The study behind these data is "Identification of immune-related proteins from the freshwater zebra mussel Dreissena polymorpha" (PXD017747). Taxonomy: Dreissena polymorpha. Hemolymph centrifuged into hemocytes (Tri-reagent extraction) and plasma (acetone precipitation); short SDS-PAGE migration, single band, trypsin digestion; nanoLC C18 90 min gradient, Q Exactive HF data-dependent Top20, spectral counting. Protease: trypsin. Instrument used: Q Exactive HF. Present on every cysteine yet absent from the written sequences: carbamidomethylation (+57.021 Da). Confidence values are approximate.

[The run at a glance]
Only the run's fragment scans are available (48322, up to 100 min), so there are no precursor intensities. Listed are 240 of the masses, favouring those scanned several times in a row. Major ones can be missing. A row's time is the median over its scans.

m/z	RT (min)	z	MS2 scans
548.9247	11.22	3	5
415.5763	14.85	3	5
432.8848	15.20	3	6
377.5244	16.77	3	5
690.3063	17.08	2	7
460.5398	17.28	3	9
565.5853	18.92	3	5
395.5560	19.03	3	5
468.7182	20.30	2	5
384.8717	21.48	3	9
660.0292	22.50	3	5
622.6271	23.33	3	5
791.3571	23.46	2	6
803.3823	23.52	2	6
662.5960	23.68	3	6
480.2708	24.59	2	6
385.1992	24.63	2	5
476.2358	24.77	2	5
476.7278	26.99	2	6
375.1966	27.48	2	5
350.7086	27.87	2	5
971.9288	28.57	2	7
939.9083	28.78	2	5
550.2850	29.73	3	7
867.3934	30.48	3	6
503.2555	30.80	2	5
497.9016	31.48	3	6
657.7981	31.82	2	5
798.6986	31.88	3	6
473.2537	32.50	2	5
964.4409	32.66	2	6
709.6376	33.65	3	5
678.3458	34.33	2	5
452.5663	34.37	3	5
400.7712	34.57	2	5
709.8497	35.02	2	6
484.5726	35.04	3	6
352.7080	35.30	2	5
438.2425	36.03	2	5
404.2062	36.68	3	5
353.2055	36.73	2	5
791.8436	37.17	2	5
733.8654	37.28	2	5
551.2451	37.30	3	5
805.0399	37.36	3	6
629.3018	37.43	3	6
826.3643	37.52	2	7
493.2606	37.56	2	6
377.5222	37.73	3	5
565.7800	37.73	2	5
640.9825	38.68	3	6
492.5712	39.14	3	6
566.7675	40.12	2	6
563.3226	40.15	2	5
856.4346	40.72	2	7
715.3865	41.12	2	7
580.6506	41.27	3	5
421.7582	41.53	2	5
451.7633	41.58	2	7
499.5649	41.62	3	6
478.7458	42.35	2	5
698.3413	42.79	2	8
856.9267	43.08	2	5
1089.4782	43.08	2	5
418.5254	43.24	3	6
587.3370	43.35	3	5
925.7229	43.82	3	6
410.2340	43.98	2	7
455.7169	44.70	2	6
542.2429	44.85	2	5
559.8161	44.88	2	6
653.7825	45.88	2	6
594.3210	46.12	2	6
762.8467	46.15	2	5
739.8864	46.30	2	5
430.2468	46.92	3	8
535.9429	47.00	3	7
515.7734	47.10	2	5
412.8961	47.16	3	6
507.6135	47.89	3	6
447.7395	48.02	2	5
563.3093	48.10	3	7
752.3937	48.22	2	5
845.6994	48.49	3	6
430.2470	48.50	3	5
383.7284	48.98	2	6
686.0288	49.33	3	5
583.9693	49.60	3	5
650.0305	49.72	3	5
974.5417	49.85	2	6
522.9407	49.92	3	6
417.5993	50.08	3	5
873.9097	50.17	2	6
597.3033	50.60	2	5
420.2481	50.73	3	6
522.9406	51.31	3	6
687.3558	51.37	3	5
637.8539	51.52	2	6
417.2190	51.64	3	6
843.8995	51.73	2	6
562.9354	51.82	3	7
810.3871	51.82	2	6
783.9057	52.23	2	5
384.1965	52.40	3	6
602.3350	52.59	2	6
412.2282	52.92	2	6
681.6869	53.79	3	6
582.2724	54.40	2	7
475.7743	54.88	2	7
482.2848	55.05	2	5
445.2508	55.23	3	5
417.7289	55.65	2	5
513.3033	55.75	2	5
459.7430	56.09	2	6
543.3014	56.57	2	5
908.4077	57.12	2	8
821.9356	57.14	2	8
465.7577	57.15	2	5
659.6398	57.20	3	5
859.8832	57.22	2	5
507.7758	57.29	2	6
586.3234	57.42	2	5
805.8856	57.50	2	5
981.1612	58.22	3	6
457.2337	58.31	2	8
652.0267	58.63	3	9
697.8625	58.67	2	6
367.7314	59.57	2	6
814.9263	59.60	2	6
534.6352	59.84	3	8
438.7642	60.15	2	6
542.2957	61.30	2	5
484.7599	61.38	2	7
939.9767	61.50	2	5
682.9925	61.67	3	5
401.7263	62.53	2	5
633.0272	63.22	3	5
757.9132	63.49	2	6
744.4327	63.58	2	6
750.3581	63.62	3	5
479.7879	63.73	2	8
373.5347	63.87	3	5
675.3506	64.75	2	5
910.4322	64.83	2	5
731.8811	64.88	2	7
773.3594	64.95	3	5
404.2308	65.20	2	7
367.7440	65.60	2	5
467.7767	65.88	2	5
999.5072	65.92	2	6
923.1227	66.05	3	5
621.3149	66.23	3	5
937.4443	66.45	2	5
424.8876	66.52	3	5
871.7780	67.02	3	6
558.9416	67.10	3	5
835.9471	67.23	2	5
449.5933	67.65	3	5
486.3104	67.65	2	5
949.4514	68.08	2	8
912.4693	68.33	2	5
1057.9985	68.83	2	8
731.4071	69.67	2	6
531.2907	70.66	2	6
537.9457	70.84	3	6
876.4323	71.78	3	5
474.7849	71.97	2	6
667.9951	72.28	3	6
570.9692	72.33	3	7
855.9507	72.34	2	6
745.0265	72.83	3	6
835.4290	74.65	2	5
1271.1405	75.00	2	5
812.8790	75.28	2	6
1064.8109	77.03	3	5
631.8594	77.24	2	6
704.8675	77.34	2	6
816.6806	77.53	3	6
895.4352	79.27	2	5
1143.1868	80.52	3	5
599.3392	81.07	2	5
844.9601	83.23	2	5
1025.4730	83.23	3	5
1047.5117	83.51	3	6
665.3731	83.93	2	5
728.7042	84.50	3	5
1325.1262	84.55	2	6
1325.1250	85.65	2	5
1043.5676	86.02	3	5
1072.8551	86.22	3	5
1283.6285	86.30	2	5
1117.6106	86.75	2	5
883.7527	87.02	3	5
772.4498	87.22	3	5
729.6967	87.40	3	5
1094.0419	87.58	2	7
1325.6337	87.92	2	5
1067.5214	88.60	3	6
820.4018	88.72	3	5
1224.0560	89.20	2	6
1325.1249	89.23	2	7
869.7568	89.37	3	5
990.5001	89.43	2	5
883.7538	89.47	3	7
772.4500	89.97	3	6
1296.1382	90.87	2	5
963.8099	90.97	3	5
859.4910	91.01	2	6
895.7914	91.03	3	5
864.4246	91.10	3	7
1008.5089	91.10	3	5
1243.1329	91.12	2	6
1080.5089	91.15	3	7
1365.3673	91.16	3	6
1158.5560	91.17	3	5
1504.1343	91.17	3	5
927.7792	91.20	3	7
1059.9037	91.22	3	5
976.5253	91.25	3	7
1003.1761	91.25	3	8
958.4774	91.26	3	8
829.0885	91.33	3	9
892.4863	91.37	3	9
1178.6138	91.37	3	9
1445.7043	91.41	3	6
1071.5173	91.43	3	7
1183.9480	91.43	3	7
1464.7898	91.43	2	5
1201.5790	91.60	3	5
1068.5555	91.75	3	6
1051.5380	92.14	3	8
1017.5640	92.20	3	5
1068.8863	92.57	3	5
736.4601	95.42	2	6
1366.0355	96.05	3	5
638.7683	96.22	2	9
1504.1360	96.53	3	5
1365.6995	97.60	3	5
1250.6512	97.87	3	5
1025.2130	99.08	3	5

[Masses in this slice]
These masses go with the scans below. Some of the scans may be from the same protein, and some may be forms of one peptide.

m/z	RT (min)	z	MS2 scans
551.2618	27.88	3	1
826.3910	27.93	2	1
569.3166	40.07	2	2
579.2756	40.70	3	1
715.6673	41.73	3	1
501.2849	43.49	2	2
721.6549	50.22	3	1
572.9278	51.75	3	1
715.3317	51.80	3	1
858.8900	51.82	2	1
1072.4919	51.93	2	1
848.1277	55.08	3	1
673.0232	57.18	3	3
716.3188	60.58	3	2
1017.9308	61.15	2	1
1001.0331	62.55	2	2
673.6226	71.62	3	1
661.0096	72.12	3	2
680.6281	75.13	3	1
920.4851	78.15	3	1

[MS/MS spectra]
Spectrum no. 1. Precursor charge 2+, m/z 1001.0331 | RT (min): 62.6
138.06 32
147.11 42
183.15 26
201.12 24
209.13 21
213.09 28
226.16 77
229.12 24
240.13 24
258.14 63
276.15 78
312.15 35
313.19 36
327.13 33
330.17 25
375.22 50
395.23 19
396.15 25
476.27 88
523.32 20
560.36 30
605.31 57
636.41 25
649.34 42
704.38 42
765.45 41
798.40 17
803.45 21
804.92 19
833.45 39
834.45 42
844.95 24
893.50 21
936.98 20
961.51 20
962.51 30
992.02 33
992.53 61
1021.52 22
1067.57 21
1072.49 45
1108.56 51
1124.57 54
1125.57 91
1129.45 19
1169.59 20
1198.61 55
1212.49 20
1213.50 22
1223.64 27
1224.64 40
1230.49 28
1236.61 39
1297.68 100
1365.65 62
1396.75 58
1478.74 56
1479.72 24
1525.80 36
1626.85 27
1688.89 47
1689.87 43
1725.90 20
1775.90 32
Hits: {"KPSPILEQSSMVVETVEK": 0.99}
Ion assignments: b12+ at 1297.68, y4+ at 476.27, y2+ at 276.15, b2+ at 226.16, y2-H2O+ at 258.14, y12+ at 1365.65, parent-NH3++ at 992.53, b13+ at 1396.75, y5+ at 605.31, y13+ at 1478.74, b11+ at 1198.61, y10+ at 1108.56, y3+ at 375.22, y1+ at 147.11, b12++ at 649.34, y6+ at 704.38, b7+ at 765.45, y11+ at 1236.61, b14+ at 1525.80, b3+ at 313.19, internal VET-H2O at 312.15, parent-H2O++ at 992.02, y16+ at 1775.90, b15+ at 1626.85, b6+ at 636.41, internal VET at 330.17, y15++ at 844.95, internal VE at 229.12, internal TV at 201.12, y9+ at 1021.52, b2-NH3+ at 209.13, b10+ at 1067.57, b8+ at 893.50, y7+ at 803.45, y17++ at 936.98, b16+ at 1725.90, b5+ at 523.32, internal PSPI at 395.23, b15-H2O++ at 804.92

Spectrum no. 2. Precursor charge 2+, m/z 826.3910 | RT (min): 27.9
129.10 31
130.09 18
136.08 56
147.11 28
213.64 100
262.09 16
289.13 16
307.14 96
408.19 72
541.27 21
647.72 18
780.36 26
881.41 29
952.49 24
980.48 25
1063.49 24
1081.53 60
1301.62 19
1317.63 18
Hits: {"RASNTSYTVTYTCK": 0.99}
Ion assignments: y2+ at 307.14, y3+ at 408.19, b10+ at 1081.53, immonium Y at 136.08, y1-H2O+ at 129.10, b8+ at 881.41, y1+ at 147.11, b7+ at 780.36, b9+ at 980.48, a9+ at 952.49, b10++ at 541.27, y1-NH3+ at 130.09, y2-H2O+ at 289.13, internal TC at 262.09

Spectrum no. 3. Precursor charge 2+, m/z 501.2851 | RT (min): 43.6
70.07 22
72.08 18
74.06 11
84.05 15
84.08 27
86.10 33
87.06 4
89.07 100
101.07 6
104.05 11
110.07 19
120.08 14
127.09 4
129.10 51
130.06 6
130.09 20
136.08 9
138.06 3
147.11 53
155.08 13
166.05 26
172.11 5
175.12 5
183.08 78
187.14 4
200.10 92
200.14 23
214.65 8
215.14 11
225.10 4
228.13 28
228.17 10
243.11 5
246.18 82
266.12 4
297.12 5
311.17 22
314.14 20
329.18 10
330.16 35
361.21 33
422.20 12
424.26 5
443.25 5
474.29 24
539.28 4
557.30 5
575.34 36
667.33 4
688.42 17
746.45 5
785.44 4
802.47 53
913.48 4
Hits: {"AQNLTLDVK": 0.99}
Ion assignments: b2+ at 200.10, y2+ at 246.18, b2-NH3+ at 183.08, y7+ at 802.47, y1+ at 147.11, y1-H2O+ at 129.10, y5+ at 575.34, internal TLD at 330.16, immonium L/I at 86.10, y3+ at 361.21, internal NL at 228.13, immonium K-NH3 at 84.08, y4+ at 474.29, internal NL-CO at 200.14, internal NLT-H2O at 311.17, y1-NH3+ at 130.09, b3+ at 314.14, immonium V at 72.08, y6+ at 688.42, immonium Q-NH3 at 84.05, internal LT at 215.14, immonium T at 74.06, y2-H2O+ at 228.17, internal NLT at 329.18, immonium Q at 101.07, a2+ at 172.11, internal QN at 243.11, b3-NH3+ at 297.12, internal LTLD at 443.25, immonium N at 87.06, y7-NH3+ at 785.44, internal LT-CO at 187.14

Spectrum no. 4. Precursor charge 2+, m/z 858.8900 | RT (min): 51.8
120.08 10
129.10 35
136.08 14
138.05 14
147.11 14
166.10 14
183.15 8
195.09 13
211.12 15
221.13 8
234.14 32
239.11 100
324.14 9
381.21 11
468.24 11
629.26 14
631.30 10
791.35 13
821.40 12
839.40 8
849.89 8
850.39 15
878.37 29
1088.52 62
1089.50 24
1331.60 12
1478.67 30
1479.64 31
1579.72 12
Hits: {"HTFGGEPISCYSFSK": 0.99}
Ion assignments: b2+ at 239.11, y9+ at 1088.52, y1-H2O+ at 129.10, y2+ at 234.14, y13+ at 1478.67, y7+ at 878.37, parent-NH3++ at 850.39, a2+ at 211.12, y1+ at 147.11, b6+ at 629.26, immonium Y at 136.08, y6+ at 791.35, b8-H2O+ at 821.40, y12+ at 1331.60, y14+ at 1579.72, y3+ at 381.21, y4+ at 468.24, y5+ at 631.30, immonium F at 120.08, parent-H2O++ at 849.89, b8+ at 839.40

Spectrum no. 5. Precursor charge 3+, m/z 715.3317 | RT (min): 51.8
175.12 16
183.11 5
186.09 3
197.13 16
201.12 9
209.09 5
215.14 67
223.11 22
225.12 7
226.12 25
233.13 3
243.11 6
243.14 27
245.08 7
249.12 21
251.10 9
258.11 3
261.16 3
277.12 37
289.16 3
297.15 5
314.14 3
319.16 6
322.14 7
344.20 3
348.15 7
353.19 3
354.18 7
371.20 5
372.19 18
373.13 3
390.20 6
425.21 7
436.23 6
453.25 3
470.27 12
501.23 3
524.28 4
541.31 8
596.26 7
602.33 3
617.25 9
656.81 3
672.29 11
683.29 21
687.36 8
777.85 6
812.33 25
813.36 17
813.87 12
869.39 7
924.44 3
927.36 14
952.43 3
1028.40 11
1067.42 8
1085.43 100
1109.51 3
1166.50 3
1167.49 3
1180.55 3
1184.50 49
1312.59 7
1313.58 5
Hits: {"ELFEAGANKVGTDESCFNR": 0.99}
Ion assignments: y9+ at 1085.43, a2+ at 215.14, y10+ at 1184.50, internal FE at 277.12, b2+ at 243.14, y6+ at 812.33, internal FE-CO at 249.12, y5+ at 683.29, b3-H2O+ at 372.19, y1+ at 175.12, y7+ at 927.36, y8+ at 1028.40, y9-H2O+ at 1067.42, b2-H2O+ at 225.12, internal DE at 245.08, y11+ at 1312.59, y4+ at 596.26, internal FEA at 348.15, y14++ at 777.85, y3+ at 436.23, b3+ at 390.20, internal GAN at 243.11, internal GANK at 371.20, y2+ at 289.16, y10-H2O+ M+1 at 1167.49, b4-H2O+ at 501.23, internal AGAN at 314.14, internal AN at 186.09, y11++ at 656.81, internal EAG at 258.11, y10-H2O+ at 1166.50

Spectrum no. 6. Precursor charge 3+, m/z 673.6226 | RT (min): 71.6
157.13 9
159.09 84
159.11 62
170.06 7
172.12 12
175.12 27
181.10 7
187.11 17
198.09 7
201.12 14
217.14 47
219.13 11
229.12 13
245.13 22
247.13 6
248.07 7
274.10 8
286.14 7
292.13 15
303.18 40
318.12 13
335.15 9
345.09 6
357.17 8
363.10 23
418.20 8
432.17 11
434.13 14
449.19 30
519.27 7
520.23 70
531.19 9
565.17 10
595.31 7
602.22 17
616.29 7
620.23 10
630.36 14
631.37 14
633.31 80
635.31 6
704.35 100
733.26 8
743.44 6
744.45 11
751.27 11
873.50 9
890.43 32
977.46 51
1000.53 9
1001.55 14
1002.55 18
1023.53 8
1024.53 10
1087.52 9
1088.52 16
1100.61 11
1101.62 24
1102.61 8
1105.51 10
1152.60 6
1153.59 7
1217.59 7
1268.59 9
Hits: {"SVCSDAMYQSWALANCR": 0.99}
Ion assignments: y6+ at 704.35, immonium W at 159.09, y5+ at 633.31, y4+ at 520.23, a2+ at 159.11, y8+ at 977.46, y7+ at 890.43, y3+ at 449.19, y1+ at 175.12, internal CSD at 363.10, b6-H2O+ at 602.22, b2+ at 187.11, internal YQ at 292.13, internal CSDA at 434.13, y2-NH3+ at 318.12, y3-NH3+ at 432.17, b7+ at 751.27, y9+ at 1105.51, b6+ at 620.23, b5-H2O+ at 531.19, y2+ at 335.15, y9-H2O+ at 1087.52, y10+ at 1268.59, b7-H2O+ at 733.26, internal SDA at 274.10, internal CS at 248.07, y5-NH3+ at 616.29, internal CSD-H2O at 345.09

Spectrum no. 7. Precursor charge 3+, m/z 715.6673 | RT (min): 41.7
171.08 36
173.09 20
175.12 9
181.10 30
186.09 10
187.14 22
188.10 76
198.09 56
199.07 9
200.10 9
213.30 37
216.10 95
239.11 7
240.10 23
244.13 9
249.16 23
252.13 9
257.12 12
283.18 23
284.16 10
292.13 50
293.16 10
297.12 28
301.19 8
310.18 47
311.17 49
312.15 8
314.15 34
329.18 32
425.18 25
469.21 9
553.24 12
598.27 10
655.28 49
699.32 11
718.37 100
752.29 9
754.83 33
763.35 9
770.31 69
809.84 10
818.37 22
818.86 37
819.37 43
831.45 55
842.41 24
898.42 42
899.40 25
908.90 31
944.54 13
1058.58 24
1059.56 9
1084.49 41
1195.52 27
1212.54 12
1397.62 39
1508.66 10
Hits: {"NTLYQQGQQWKDGCQYK": 0.99}
Ion assignments: b2+ at 216.10, a2+ at 188.10, y6+ at 770.31, b2-H2O+ at 198.09, internal YQ at 292.13, y5+ at 655.28, b3-H2O+ at 311.17, y2+ at 310.18, y13-NH3++ M+1 at 819.37, y8+ at 1084.49, y11+ at 1397.62, y13-NH3++ at 818.86, internal QQG at 314.15, y12-NH3++ at 754.83, b3+ at 329.18, y14++ at 908.90, y9-NH3+ at 1195.52, y13-H2O++ at 818.37, y9+ at 1212.54, internal QQ at 257.12, y11++ at 699.32, internal QG at 186.09, y12-NH3+ at 1508.66, y4+ at 598.27, y12++ at 763.35, b2-NH3+ at 199.07, a3+ at 301.19, b3-NH3+ at 312.15
Another precursor seems to contribute: TAAQNIIPSSTGAAK (2+, m/z 715.39): b2+ at 173.09, b3+ at 244.13, y8+ at 718.37, y9+ at 831.45, y10+ at 944.54, y11+ at 1058.58

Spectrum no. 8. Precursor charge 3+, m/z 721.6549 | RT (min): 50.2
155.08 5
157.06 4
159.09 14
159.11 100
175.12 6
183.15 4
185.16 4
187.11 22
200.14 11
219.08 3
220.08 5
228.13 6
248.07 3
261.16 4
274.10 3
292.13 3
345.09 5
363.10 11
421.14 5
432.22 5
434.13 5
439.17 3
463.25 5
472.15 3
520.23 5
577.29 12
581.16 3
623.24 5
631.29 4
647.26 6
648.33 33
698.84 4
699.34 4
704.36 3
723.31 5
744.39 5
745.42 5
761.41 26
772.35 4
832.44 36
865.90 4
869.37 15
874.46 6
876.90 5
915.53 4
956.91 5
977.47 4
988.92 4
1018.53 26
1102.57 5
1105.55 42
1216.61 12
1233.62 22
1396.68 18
Hits: {"SVCSDAM[Oxidation]YQSWALANCRK": 0.99}
Ion assignments: a2+ at 159.11, y9+ at 1105.55, y7+ at 832.44, y5+ at 648.33, y8+ at 1018.53, y6+ at 761.41, b2+ at 187.11, y10+ at 1233.62, y11+ at 1396.68, immonium W at 159.09, y4+ at 577.29, internal CSD at 363.10, internal SDAM[Oxidation] at 421.14, internal CSD-H2O at 345.09, y6-NH3+ at 744.39, internal CSDA at 434.13, internal CS-CO at 220.08, y3+ at 463.25, y11++ at 698.84, y12++ at 772.35, y5-NH3+ at 631.29, y16++ at 988.92, internal SDA at 274.10, internal AM[Oxidation] at 219.08, internal M[Oxidation]YQ at 439.17, internal CS at 248.07, internal YQ at 292.13

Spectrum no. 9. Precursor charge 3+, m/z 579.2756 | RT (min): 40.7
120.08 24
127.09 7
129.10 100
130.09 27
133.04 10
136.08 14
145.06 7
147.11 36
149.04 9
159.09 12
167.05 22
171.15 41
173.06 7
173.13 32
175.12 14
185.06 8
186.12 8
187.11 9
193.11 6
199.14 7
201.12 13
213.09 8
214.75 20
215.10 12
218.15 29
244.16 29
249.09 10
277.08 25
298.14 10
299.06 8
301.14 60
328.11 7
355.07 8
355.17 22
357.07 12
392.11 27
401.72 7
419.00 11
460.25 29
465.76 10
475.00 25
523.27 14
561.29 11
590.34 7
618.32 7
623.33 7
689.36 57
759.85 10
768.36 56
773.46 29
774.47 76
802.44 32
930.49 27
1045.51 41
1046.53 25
Hits: {"M[Oxidation]EDVTVDGALADREAK": 0.99}
Ion assignments: y1-H2O+ at 129.10, y6+ at 689.36, y10+ at 1045.51, y1+ at 147.11, y7+ at 802.44, y2+ at 218.15, y9+ at 930.49, b3+ at 392.11, y1-NH3+ at 130.09, b2+ at 277.08, y10++ at 523.27, y2-NH3+ at 201.12, y9++ at 465.76, a2+ at 249.09, b14++ at 759.85, b2-CH4SO+ at 213.09, y5+ at 618.32, y7++ at 401.72, y12++ at 623.33, b3-CH4SO+ at 328.11

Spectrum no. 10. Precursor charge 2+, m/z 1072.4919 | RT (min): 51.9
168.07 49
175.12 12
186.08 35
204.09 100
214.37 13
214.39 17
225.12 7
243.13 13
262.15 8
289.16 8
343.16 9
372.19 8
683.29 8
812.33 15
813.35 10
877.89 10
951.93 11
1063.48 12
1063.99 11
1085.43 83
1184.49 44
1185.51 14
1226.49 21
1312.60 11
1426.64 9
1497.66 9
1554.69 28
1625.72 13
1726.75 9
Same neutral mass as scan 5, at another charge and at about the same time. Shared peaks include scan 5's b2+, y1+, y2+, y5+, y6+, y9+, y10+ and y11+.
Hits: {"ELFEAGANKVGTDESCFNR": 0.99}
Ion assignments: y9+ at 1085.43, y10+ at 1184.49, y14+ at 1554.69, y6+ at 812.33, y15+ at 1625.72, b2+ at 243.13, y1+ at 175.12, parent-H2O++ at 1063.48, parent-NH3++ at 1063.99, y11+ at 1312.60, y16++ at 877.89, y13+ at 1497.66, y12+ at 1426.64, y5+ at 683.29, b3-H2O+ at 372.19, y2+ at 289.16, b2-H2O+ at 225.12

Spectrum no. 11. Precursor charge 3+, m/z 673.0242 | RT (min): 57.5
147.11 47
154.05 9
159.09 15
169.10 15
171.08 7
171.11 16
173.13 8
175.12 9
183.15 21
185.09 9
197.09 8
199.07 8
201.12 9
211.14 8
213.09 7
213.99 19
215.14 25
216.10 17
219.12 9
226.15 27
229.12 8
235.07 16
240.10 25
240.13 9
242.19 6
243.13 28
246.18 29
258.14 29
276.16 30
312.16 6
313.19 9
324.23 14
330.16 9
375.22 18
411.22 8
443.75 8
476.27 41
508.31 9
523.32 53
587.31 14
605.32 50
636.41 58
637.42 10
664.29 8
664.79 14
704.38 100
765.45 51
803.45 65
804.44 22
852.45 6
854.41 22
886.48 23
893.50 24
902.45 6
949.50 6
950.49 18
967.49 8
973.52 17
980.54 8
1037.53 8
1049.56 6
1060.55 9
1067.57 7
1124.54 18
Relative to scan 1, the neutral mass is about 16.00 Da heavier. The peaks in common include that scan's b10+, y1+, y2+, y3+, y4+, y5+, y6+ and y7+. Shifted by that mass: scan 1's y9+ to 1037.53, y10+ to 1124.54.
Hits: {"KPSPILEQSSM[Oxidation]VVETVEK": 0.99}
Ion assignments: y6+ at 704.38, y7+ at 803.45, b6+ at 636.41, b5+ at 523.32, b7+ at 765.45, y5+ at 605.32, y1+ at 147.11, y4+ at 476.27, y2+ at 276.16, y2-H2O+ at 258.14, internal LE at 243.13, b2+ at 226.15, internal LE-CO at 215.14, b8+ at 893.50, y8-CH4SO+ at 886.48, internal PI-CO at 183.15, y8+ at 950.49, y10+ at 1124.54, y3+ at 375.22, internal QS at 216.10, y9-CH4SO+ at 973.52, internal SM[Oxidation] at 235.07, internal PIL at 324.23, y5-H2O+ at 587.31, internal VET at 330.16, internal TV at 201.12, internal PSPIL at 508.31, y10-CH4SO+ at 1060.55, internal PS at 185.09, b3+ at 313.19, internal VE at 229.12, internal TV-CO at 173.13, y9+ at 1037.53, internal PI at 211.14, b9+ at 980.54, b10+ at 1067.57, internal VET-H2O at 312.16, b10-H2O+ at 1049.56

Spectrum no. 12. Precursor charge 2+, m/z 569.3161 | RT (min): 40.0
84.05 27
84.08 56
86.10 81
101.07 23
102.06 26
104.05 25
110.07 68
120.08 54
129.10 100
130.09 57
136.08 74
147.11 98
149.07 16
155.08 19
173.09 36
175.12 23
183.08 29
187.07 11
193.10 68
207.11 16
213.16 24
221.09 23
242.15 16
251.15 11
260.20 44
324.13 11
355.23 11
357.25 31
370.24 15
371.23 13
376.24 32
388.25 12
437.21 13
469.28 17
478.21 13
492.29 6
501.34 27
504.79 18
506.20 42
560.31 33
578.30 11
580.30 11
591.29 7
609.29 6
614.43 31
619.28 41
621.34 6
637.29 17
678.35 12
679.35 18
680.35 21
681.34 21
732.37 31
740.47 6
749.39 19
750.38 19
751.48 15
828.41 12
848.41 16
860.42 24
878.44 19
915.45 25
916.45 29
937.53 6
Hits: {"EAGEHLLQIK": 0.99}
Ion assignments: y1-H2O+ at 129.10, y1+ at 147.11, immonium L/I at 86.10, immonium H at 110.07, y1-NH3+ at 130.09, immonium K-NH3 at 84.08, y2+ at 260.20, b5-H2O+ at 506.20, b6-H2O+ at 619.28, a2+ at 173.09, parent-H2O++ at 560.31, y6++ at 376.24, y5+ at 614.43, b7-H2O+ at 732.37, b2-H2O+ at 183.08, immonium E-H2O at 84.05, y4+ at 501.34, a1+ at 102.06, b8-H2O+ at 860.42, immonium Q at 101.07, b7+ at 750.38, b8+ at 878.44, y9++ at 504.79, y8++ at 469.28, b6+ at 637.29, internal LQ at 242.15, y6+ at 751.48, y3-H2O+ at 370.24, internal GEHL at 437.21, y3-NH3+ at 371.23, y3+ at 388.25, internal HL at 251.15, internal GEH at 324.13, internal LLQ at 355.23, internal GE at 187.07, internal HLLQ at 492.29

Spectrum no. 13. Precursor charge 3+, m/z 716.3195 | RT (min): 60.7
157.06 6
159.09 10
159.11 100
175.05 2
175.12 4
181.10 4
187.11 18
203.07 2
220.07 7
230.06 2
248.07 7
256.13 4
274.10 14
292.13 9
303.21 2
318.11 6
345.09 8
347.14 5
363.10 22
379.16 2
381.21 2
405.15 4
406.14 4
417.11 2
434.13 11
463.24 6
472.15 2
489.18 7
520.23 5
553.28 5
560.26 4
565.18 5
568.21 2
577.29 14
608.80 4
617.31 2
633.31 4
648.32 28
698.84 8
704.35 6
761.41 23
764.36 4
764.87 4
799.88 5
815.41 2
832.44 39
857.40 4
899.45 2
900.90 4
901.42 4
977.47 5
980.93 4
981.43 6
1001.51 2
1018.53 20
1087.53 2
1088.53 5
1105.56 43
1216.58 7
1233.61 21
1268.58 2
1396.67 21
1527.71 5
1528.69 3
Relative to scan 8, this peptide measures about 16.01 Da lighter. Shared peaks include that scan's y5+, y6+, y7+, y8+, y9+, y10+, y11+ and y11++. Shifted by that mass, divided by the ion's charge: that scan's y12++ to 764.36, y16++ to 980.93.
Hits: {"SVCSDAMYQSWALANCRK": 0.99}
Ion assignments: a2+ at 159.11, y9+ at 1105.56, y7+ at 832.44, y5+ at 648.32, y6+ at 761.41, internal CSD at 363.10, y11+ at 1396.67, y10+ at 1233.61, y8+ at 1018.53, b2+ at 187.11, y4+ at 577.29, internal SDA at 274.10, internal CSDA at 434.13, immonium W at 159.09, internal YQ at 292.13, y11++ at 698.84, internal CSD-H2O at 345.09, internal CS-CO at 220.07, y10-NH3+ at 1216.58, internal CS at 248.07, y3+ at 463.24, y16++ M+1 at 981.43, internal DAM at 318.11, y9++ at 553.28, y13++ at 799.88, b3+ at 347.14, y9-NH3+ at 1088.53, y12+ at 1527.71, y15++ at 900.90, y14++ at 857.40, y12++ M+1 at 764.87, y16++ at 980.93, y10-NH3++ at 608.80, y12++ at 764.36, y4-NH3+ at 560.26, internal SDAM at 405.15, y6++ at 381.21, internal SD at 203.07, y10++ at 617.31, internal CS-H2O at 230.06, internal YQS at 379.16, y7-NH3+ at 815.41, y2+ at 303.21

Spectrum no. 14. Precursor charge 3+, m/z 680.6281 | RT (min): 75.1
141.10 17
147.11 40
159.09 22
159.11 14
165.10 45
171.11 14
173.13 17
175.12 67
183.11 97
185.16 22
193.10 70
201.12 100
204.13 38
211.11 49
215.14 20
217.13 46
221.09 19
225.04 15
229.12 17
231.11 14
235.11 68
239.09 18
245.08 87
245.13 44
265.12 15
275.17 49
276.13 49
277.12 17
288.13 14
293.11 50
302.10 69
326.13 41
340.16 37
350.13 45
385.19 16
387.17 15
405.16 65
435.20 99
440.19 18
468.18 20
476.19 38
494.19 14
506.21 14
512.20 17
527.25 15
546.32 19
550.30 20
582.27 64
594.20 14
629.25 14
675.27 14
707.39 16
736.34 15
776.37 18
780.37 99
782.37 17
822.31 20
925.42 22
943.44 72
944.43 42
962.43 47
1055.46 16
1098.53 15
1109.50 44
Hits: {"EVDEGYEFQYTPFCAGK": 0.99}
Ion assignments: a2+ at 201.12, y4+ at 435.20, y7+ at 780.37, y8+ at 943.44, internal DEG at 302.10, internal PFC at 405.16, y5+ at 582.27, b2-H2O+ at 211.11, y3+ at 275.17, internal EGY at 350.13, b3-H2O+ at 326.13, y1+ at 147.11, internal PFCA at 476.19, y2+ at 204.13, y6++ at 340.16, y8-H2O+ at 925.42, b7+ at 822.31, b5-H2O+ at 512.20, b2+ at 229.12, b6-H2O+ at 675.27, internal TPFC at 506.21

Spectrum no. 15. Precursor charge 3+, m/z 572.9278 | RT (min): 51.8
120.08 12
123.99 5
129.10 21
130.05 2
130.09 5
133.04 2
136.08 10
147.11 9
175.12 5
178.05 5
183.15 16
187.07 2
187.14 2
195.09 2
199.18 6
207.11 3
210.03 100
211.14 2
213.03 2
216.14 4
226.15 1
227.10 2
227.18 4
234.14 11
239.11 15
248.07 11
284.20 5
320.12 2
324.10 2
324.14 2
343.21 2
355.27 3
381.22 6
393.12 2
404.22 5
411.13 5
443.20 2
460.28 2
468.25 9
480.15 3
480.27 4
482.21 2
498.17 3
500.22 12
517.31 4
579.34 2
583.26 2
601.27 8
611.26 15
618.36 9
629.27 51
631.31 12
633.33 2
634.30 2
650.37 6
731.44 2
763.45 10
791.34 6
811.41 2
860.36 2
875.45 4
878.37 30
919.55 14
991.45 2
The same neutral mass as scan 4, at another charge and at about the same time. The peaks in common include that scan's b6+, y1+, y2+, y3+, y4+, y5+, y6+ and y7+.
Hits: {"HTFGGEPISCYSFSK": 0.99}
Ion assignments: b6+ at 629.27, y7+ at 878.37, y1-H2O+ at 129.10, internal PI-CO at 183.15, b2+ at 239.11, b6-H2O+ at 611.26, y5+ at 631.31, immonium F at 120.08, b5+ at 500.22, y2+ at 234.14, internal SC at 248.07, immonium Y at 136.08, y4+ at 468.25, y1+ at 147.11, a6+ at 601.27, y6+ at 791.34, y3+ at 381.22, y1-NH3+ at 130.09, internal SCY at 411.13, y2-H2O+ at 216.14, internal SCYS at 498.17, internal EP at 227.10, internal GE at 187.07, y7-H2O+ at 860.36, b5-H2O+ at 482.21, y8+ at 991.45, b4+ at 443.20, internal PI at 211.14, immonium C(cam) at 133.04, internal SCY-H2O at 393.12, internal CY at 324.10

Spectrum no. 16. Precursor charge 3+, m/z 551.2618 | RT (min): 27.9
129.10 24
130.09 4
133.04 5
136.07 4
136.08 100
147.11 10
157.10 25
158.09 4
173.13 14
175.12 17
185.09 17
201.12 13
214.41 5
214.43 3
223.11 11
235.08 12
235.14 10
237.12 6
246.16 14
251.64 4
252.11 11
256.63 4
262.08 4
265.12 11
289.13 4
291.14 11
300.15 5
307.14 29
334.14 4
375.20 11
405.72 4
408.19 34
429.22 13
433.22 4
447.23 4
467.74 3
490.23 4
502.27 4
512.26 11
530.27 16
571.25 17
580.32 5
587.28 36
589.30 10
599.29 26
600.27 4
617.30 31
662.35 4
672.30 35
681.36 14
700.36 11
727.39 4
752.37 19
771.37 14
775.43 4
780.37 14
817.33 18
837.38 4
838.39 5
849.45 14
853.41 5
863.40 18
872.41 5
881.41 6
The same neutral mass as scan 2, in a different charge state and at about the same time. The peaks in common include scan 2's b7+, b8+, y1+, y2+ and y3+.
Hits: {"RASNTSYTVTYTCK": 0.99}
Ion assignments: immonium Y at 136.08, y5+ at 672.30, y3+ at 408.19, b6+ at 617.30, y2+ at 307.14, b6-H2O+ at 599.29, y1-H2O+ at 129.10, a7+ at 752.37, b8-H2O+ at 863.40, y4+ at 571.25, b5+ at 530.27, y6+ at 771.37, b7+ at 780.37, internal TV-CO at 173.13, internal TV at 201.12, b4+ at 429.22, internal YT at 265.12, b5-H2O+ at 512.26, a6+ at 589.30, y1+ at 147.11, internal YT-CO at 237.12, b8+ at 881.41, y7+ at 872.41, a8+ at 853.41, immonium C(cam) at 133.04, b6-H2O++ at 300.15, b6-NH3+ at 600.27, a5+ at 502.27, b5-H2O++ at 256.63, internal TC at 262.08, b3++ at 158.09, y1-NH3+ at 130.09, y2-H2O+ at 289.13

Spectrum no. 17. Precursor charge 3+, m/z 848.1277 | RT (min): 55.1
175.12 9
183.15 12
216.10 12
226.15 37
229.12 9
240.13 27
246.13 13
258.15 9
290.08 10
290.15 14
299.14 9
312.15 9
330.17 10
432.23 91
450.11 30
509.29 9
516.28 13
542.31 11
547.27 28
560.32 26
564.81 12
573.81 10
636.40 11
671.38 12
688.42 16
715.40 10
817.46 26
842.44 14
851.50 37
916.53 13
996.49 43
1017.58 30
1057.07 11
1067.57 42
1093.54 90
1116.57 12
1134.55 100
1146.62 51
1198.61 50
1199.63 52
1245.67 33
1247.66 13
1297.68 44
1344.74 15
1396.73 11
Relative to scan 1, this peptide measures about 541.31 Da heavier. Shared peaks include that scan's b2+, b6+, b10+, b11+, b12+ and b13+. Shifted by that mass: scan 1's y1+ to 688.42 (y6+ here), y2+ to 817.46 (y7+ here), y3+ to 916.53 (y8+ here), y4+ to 1017.58 (y9+ here), y5+ to 1146.62 (y10+ here).
Hits: {"KPSPILEQSSMVVETVEKKPGMK": 0.99}
Ion assignments: y4+ at 432.23, y10+ at 1146.62, b11+ at 1198.61, b12+ at 1297.68, b10+ at 1067.57, b2+ at 226.15, y11+ at 1245.67, y9+ at 1017.58, internal EK-H2O at 240.13, y7+ at 817.46, y5+ at 560.32, y6+ at 688.42, y12+ at 1344.74, parent-NH3+++ at 842.44, y8+ at 916.53, y10-H2O++ at 564.81, internal QS at 216.10, y6-NH3+ at 671.38, b13+ at 1396.73, b6+ at 636.40, internal VET at 330.17, y10++ at 573.81, y9++ at 509.29, internal EK at 258.15, internal VE at 229.12, internal VET-H2O at 312.15

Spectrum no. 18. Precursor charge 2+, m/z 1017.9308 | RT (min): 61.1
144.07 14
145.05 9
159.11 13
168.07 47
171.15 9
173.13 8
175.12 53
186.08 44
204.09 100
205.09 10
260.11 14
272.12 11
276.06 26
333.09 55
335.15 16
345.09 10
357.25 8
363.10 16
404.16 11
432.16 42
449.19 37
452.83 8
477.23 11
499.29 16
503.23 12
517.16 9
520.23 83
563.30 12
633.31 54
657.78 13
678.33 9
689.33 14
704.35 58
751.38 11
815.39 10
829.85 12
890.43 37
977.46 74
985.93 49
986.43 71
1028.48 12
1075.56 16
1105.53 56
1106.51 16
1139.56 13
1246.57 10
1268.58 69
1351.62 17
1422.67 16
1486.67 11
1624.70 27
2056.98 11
Against scan 6, the neutral mass is about 16.00 Da heavier. The peaks in common include scan 6's y3+, y4+, y5+, y6+, y7+, y8+, y9+ and y10+.
Hits: {"SVCSDAM[Oxidation]YQSWALANCR": 0.99}
Ion assignments: y4+ at 520.23, y8+ at 977.46, parent-CH4SO++ M+1 at 986.43, y10+ at 1268.58, y6+ at 704.35, y9+ at 1105.53, y5+ at 633.31, y1+ at 175.12, parent-CH4SO++ at 985.93, y3+ at 449.19, y7+ at 890.43, y11-CH4SO+ at 1351.62, y2+ at 335.15, internal CSD at 363.10, a2+ at 159.11, y12+ at 1486.67, internal CSD-H2O at 345.09
Another precursor seems to contribute: VCDGVPDCGDAADEMGCTPNIHDLM[Oxidation]QR (3+, m/z 1017.08): b2+ at 260.11, b4+ at 432.16, y4+ at 563.30, y5+ at 678.33, y9+ at 1139.56

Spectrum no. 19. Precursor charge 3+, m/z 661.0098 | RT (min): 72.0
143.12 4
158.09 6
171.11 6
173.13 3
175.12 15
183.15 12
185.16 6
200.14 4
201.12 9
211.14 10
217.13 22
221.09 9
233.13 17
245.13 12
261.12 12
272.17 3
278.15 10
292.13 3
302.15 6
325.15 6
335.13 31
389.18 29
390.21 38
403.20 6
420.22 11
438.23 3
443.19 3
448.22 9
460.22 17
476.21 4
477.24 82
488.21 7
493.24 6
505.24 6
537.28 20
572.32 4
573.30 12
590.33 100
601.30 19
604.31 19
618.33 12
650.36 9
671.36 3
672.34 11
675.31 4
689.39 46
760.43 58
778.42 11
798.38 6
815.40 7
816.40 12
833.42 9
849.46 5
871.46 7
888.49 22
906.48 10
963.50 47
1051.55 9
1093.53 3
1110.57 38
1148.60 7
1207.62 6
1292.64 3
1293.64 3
Hits: {"YGNIGIAGSPYQAVISGTGR": 0.99}
Ion assignments: y6+ at 590.33, y5+ at 477.24, y8+ at 760.43, y7+ at 689.39, y4+ at 390.21, b3+ at 335.13, internal PYQ at 389.18, y9+ at 888.49, b6-NH3+ at 601.30, internal PY-CO at 233.13, y5-NH3+ at 460.22, y1+ at 175.12, y6-NH3+ at 573.30, internal PY at 261.12, b6+ at 618.33, a4+ at 420.22, b7-NH3+ at 672.34, b9+ at 833.42, internal IS at 201.12, y10+ at 1051.55, b2+ at 221.09, b4+ at 448.22, b9-H2O+ at 815.40, y11+ at 1148.60, b5-NH3+ at 488.21, y9-NH3+ at 871.46, internal IG at 171.11, b5+ at 505.24, y1-NH3+ at 158.09, y6-H2O+ at 572.32, internal IG-CO at 143.12, b7-H2O+ at 671.36, b13+ M+1 at 1293.64, b11+ at 1093.53, internal IS-CO at 173.13, b13+ at 1292.64, internal YQ at 292.13

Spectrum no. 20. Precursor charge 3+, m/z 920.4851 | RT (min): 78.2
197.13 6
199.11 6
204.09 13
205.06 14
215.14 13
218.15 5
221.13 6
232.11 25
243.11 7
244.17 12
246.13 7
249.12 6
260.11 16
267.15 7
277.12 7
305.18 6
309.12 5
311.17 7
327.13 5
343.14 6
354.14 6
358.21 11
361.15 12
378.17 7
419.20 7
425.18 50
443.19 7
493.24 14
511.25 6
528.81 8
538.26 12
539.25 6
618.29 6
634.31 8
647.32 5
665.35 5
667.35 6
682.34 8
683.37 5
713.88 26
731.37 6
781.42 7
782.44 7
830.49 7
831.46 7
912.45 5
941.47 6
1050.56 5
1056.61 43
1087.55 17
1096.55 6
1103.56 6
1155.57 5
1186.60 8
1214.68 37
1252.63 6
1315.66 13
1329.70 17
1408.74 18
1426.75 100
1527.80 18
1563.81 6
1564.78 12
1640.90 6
Hits: {"EAGNAILFVGM[Oxidation]ITPN[Deamidated]GTPESELVVKR": 0.90}
Ion assignments: y13+ at 1426.75, b5-H2O+ at 425.18, y9+ at 1056.61, y11+ at 1214.68, y13++ at 713.88, y14+ at 1527.80, y13-H2O+ at 1408.74, y12+ at 1329.70, internal GM[Oxidation] at 205.06, internal IT at 215.14, b13-H2O+ at 1315.66, b6-H2O+ at 538.26, y9++ at 528.81, internal GM[Oxidation]IT at 419.20, internal AGN at 243.11, b5+ at 443.19, b6-NH3+ at 539.25, b4-H2O+ at 354.14, y15+ at 1640.90, internal TP at 199.11, internal IT-H2O at 197.13, y12++ at 665.35

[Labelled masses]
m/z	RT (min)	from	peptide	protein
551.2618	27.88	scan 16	RASNTSYTVTYTCK	Filamin-A (A0A9D4RKE0)
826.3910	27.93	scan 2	RASNTSYTVTYTCK	Filamin-A (A0A9D4RKE0)
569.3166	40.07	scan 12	EAGEHLLQIK	Filamin-A (A0A9D4RKE0)
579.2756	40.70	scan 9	M[Oxidation]EDVTVDGALADREAK	Annexin (A0A9D4HQH4)
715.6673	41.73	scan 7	NTLYQQGQQWKDGCQYK	Uncharacterized protein (A0A9D4EAB5)
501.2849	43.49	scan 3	AQNLTLDVK	Filamin-A (A0A9D4RKE0)
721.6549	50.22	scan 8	SVCSDAM[Oxidation]YQSWALANCRK	Uncharacterized protein (A0A9D4EAB5)
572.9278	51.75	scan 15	HTFGGEPISCYSFSK	Actin-related protein 2/3 complex subunit (A0A9D4RBN6)
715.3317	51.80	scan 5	ELFEAGANKVGTDESCFNR	Annexin (A0A9D4HQH4)
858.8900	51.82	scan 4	HTFGGEPISCYSFSK	Actin-related protein 2/3 complex subunit (A0A9D4RBN6)
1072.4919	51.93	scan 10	ELFEAGANKVGTDESCFNR	Annexin (A0A9D4HQH4)
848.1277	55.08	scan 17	KPSPILEQSSMVVETVEKKPGMK	Filamin-A (A0A9D4RKE0)
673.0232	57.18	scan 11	KPSPILEQSSM[Oxidation]VVETVEK	Filamin-A (A0A9D4RKE0)
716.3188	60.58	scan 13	SVCSDAMYQSWALANCRK	Uncharacterized protein (A0A9D4EAB5)
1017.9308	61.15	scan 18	SVCSDAM[Oxidation]YQSWALANCR	Uncharacterized protein (A0A9D4EAB5)
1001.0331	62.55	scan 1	KPSPILEQSSMVVETVEK	Filamin-A (A0A9D4RKE0)
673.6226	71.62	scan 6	SVCSDAMYQSWALANCR	Uncharacterized protein (A0A9D4EAB5)
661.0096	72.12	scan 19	YGNIGIAGSPYQAVISGTGR	Filamin-A (A0A9D4RKE0)
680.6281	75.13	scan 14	EVDEGYEFQYTPFCAGK	Filamin-A (A0A9D4RKE0)
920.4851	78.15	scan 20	EAGNAILFVGM[Oxidation]ITPN[Deamidated]GTPESELVVKR	Filamin-A (A0A9D4RKE0)

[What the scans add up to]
- Scans 1, 2, 3, 11, 12, 14, 16, 17, 19 and 20: 8 peptides of Filamin-A (DPMN_032751, A0A9D4RKE0). These scans cover residues 685-701, 708-750 and 777-834 of its 916 residues.
- Scans 5, 9 and 10: 2 peptides of Annexin (DPMN_055249, A0A9D4HQH4). These scans cover residues 162-196 of its 319 residues.
- Scans 6, 7, 8, 13 and 18: 3 peptides of Uncharacterized protein (DPMN_176533, A0A9D4EAB5). These scans cover residues 100-117 and 314-330 of its 387 residues.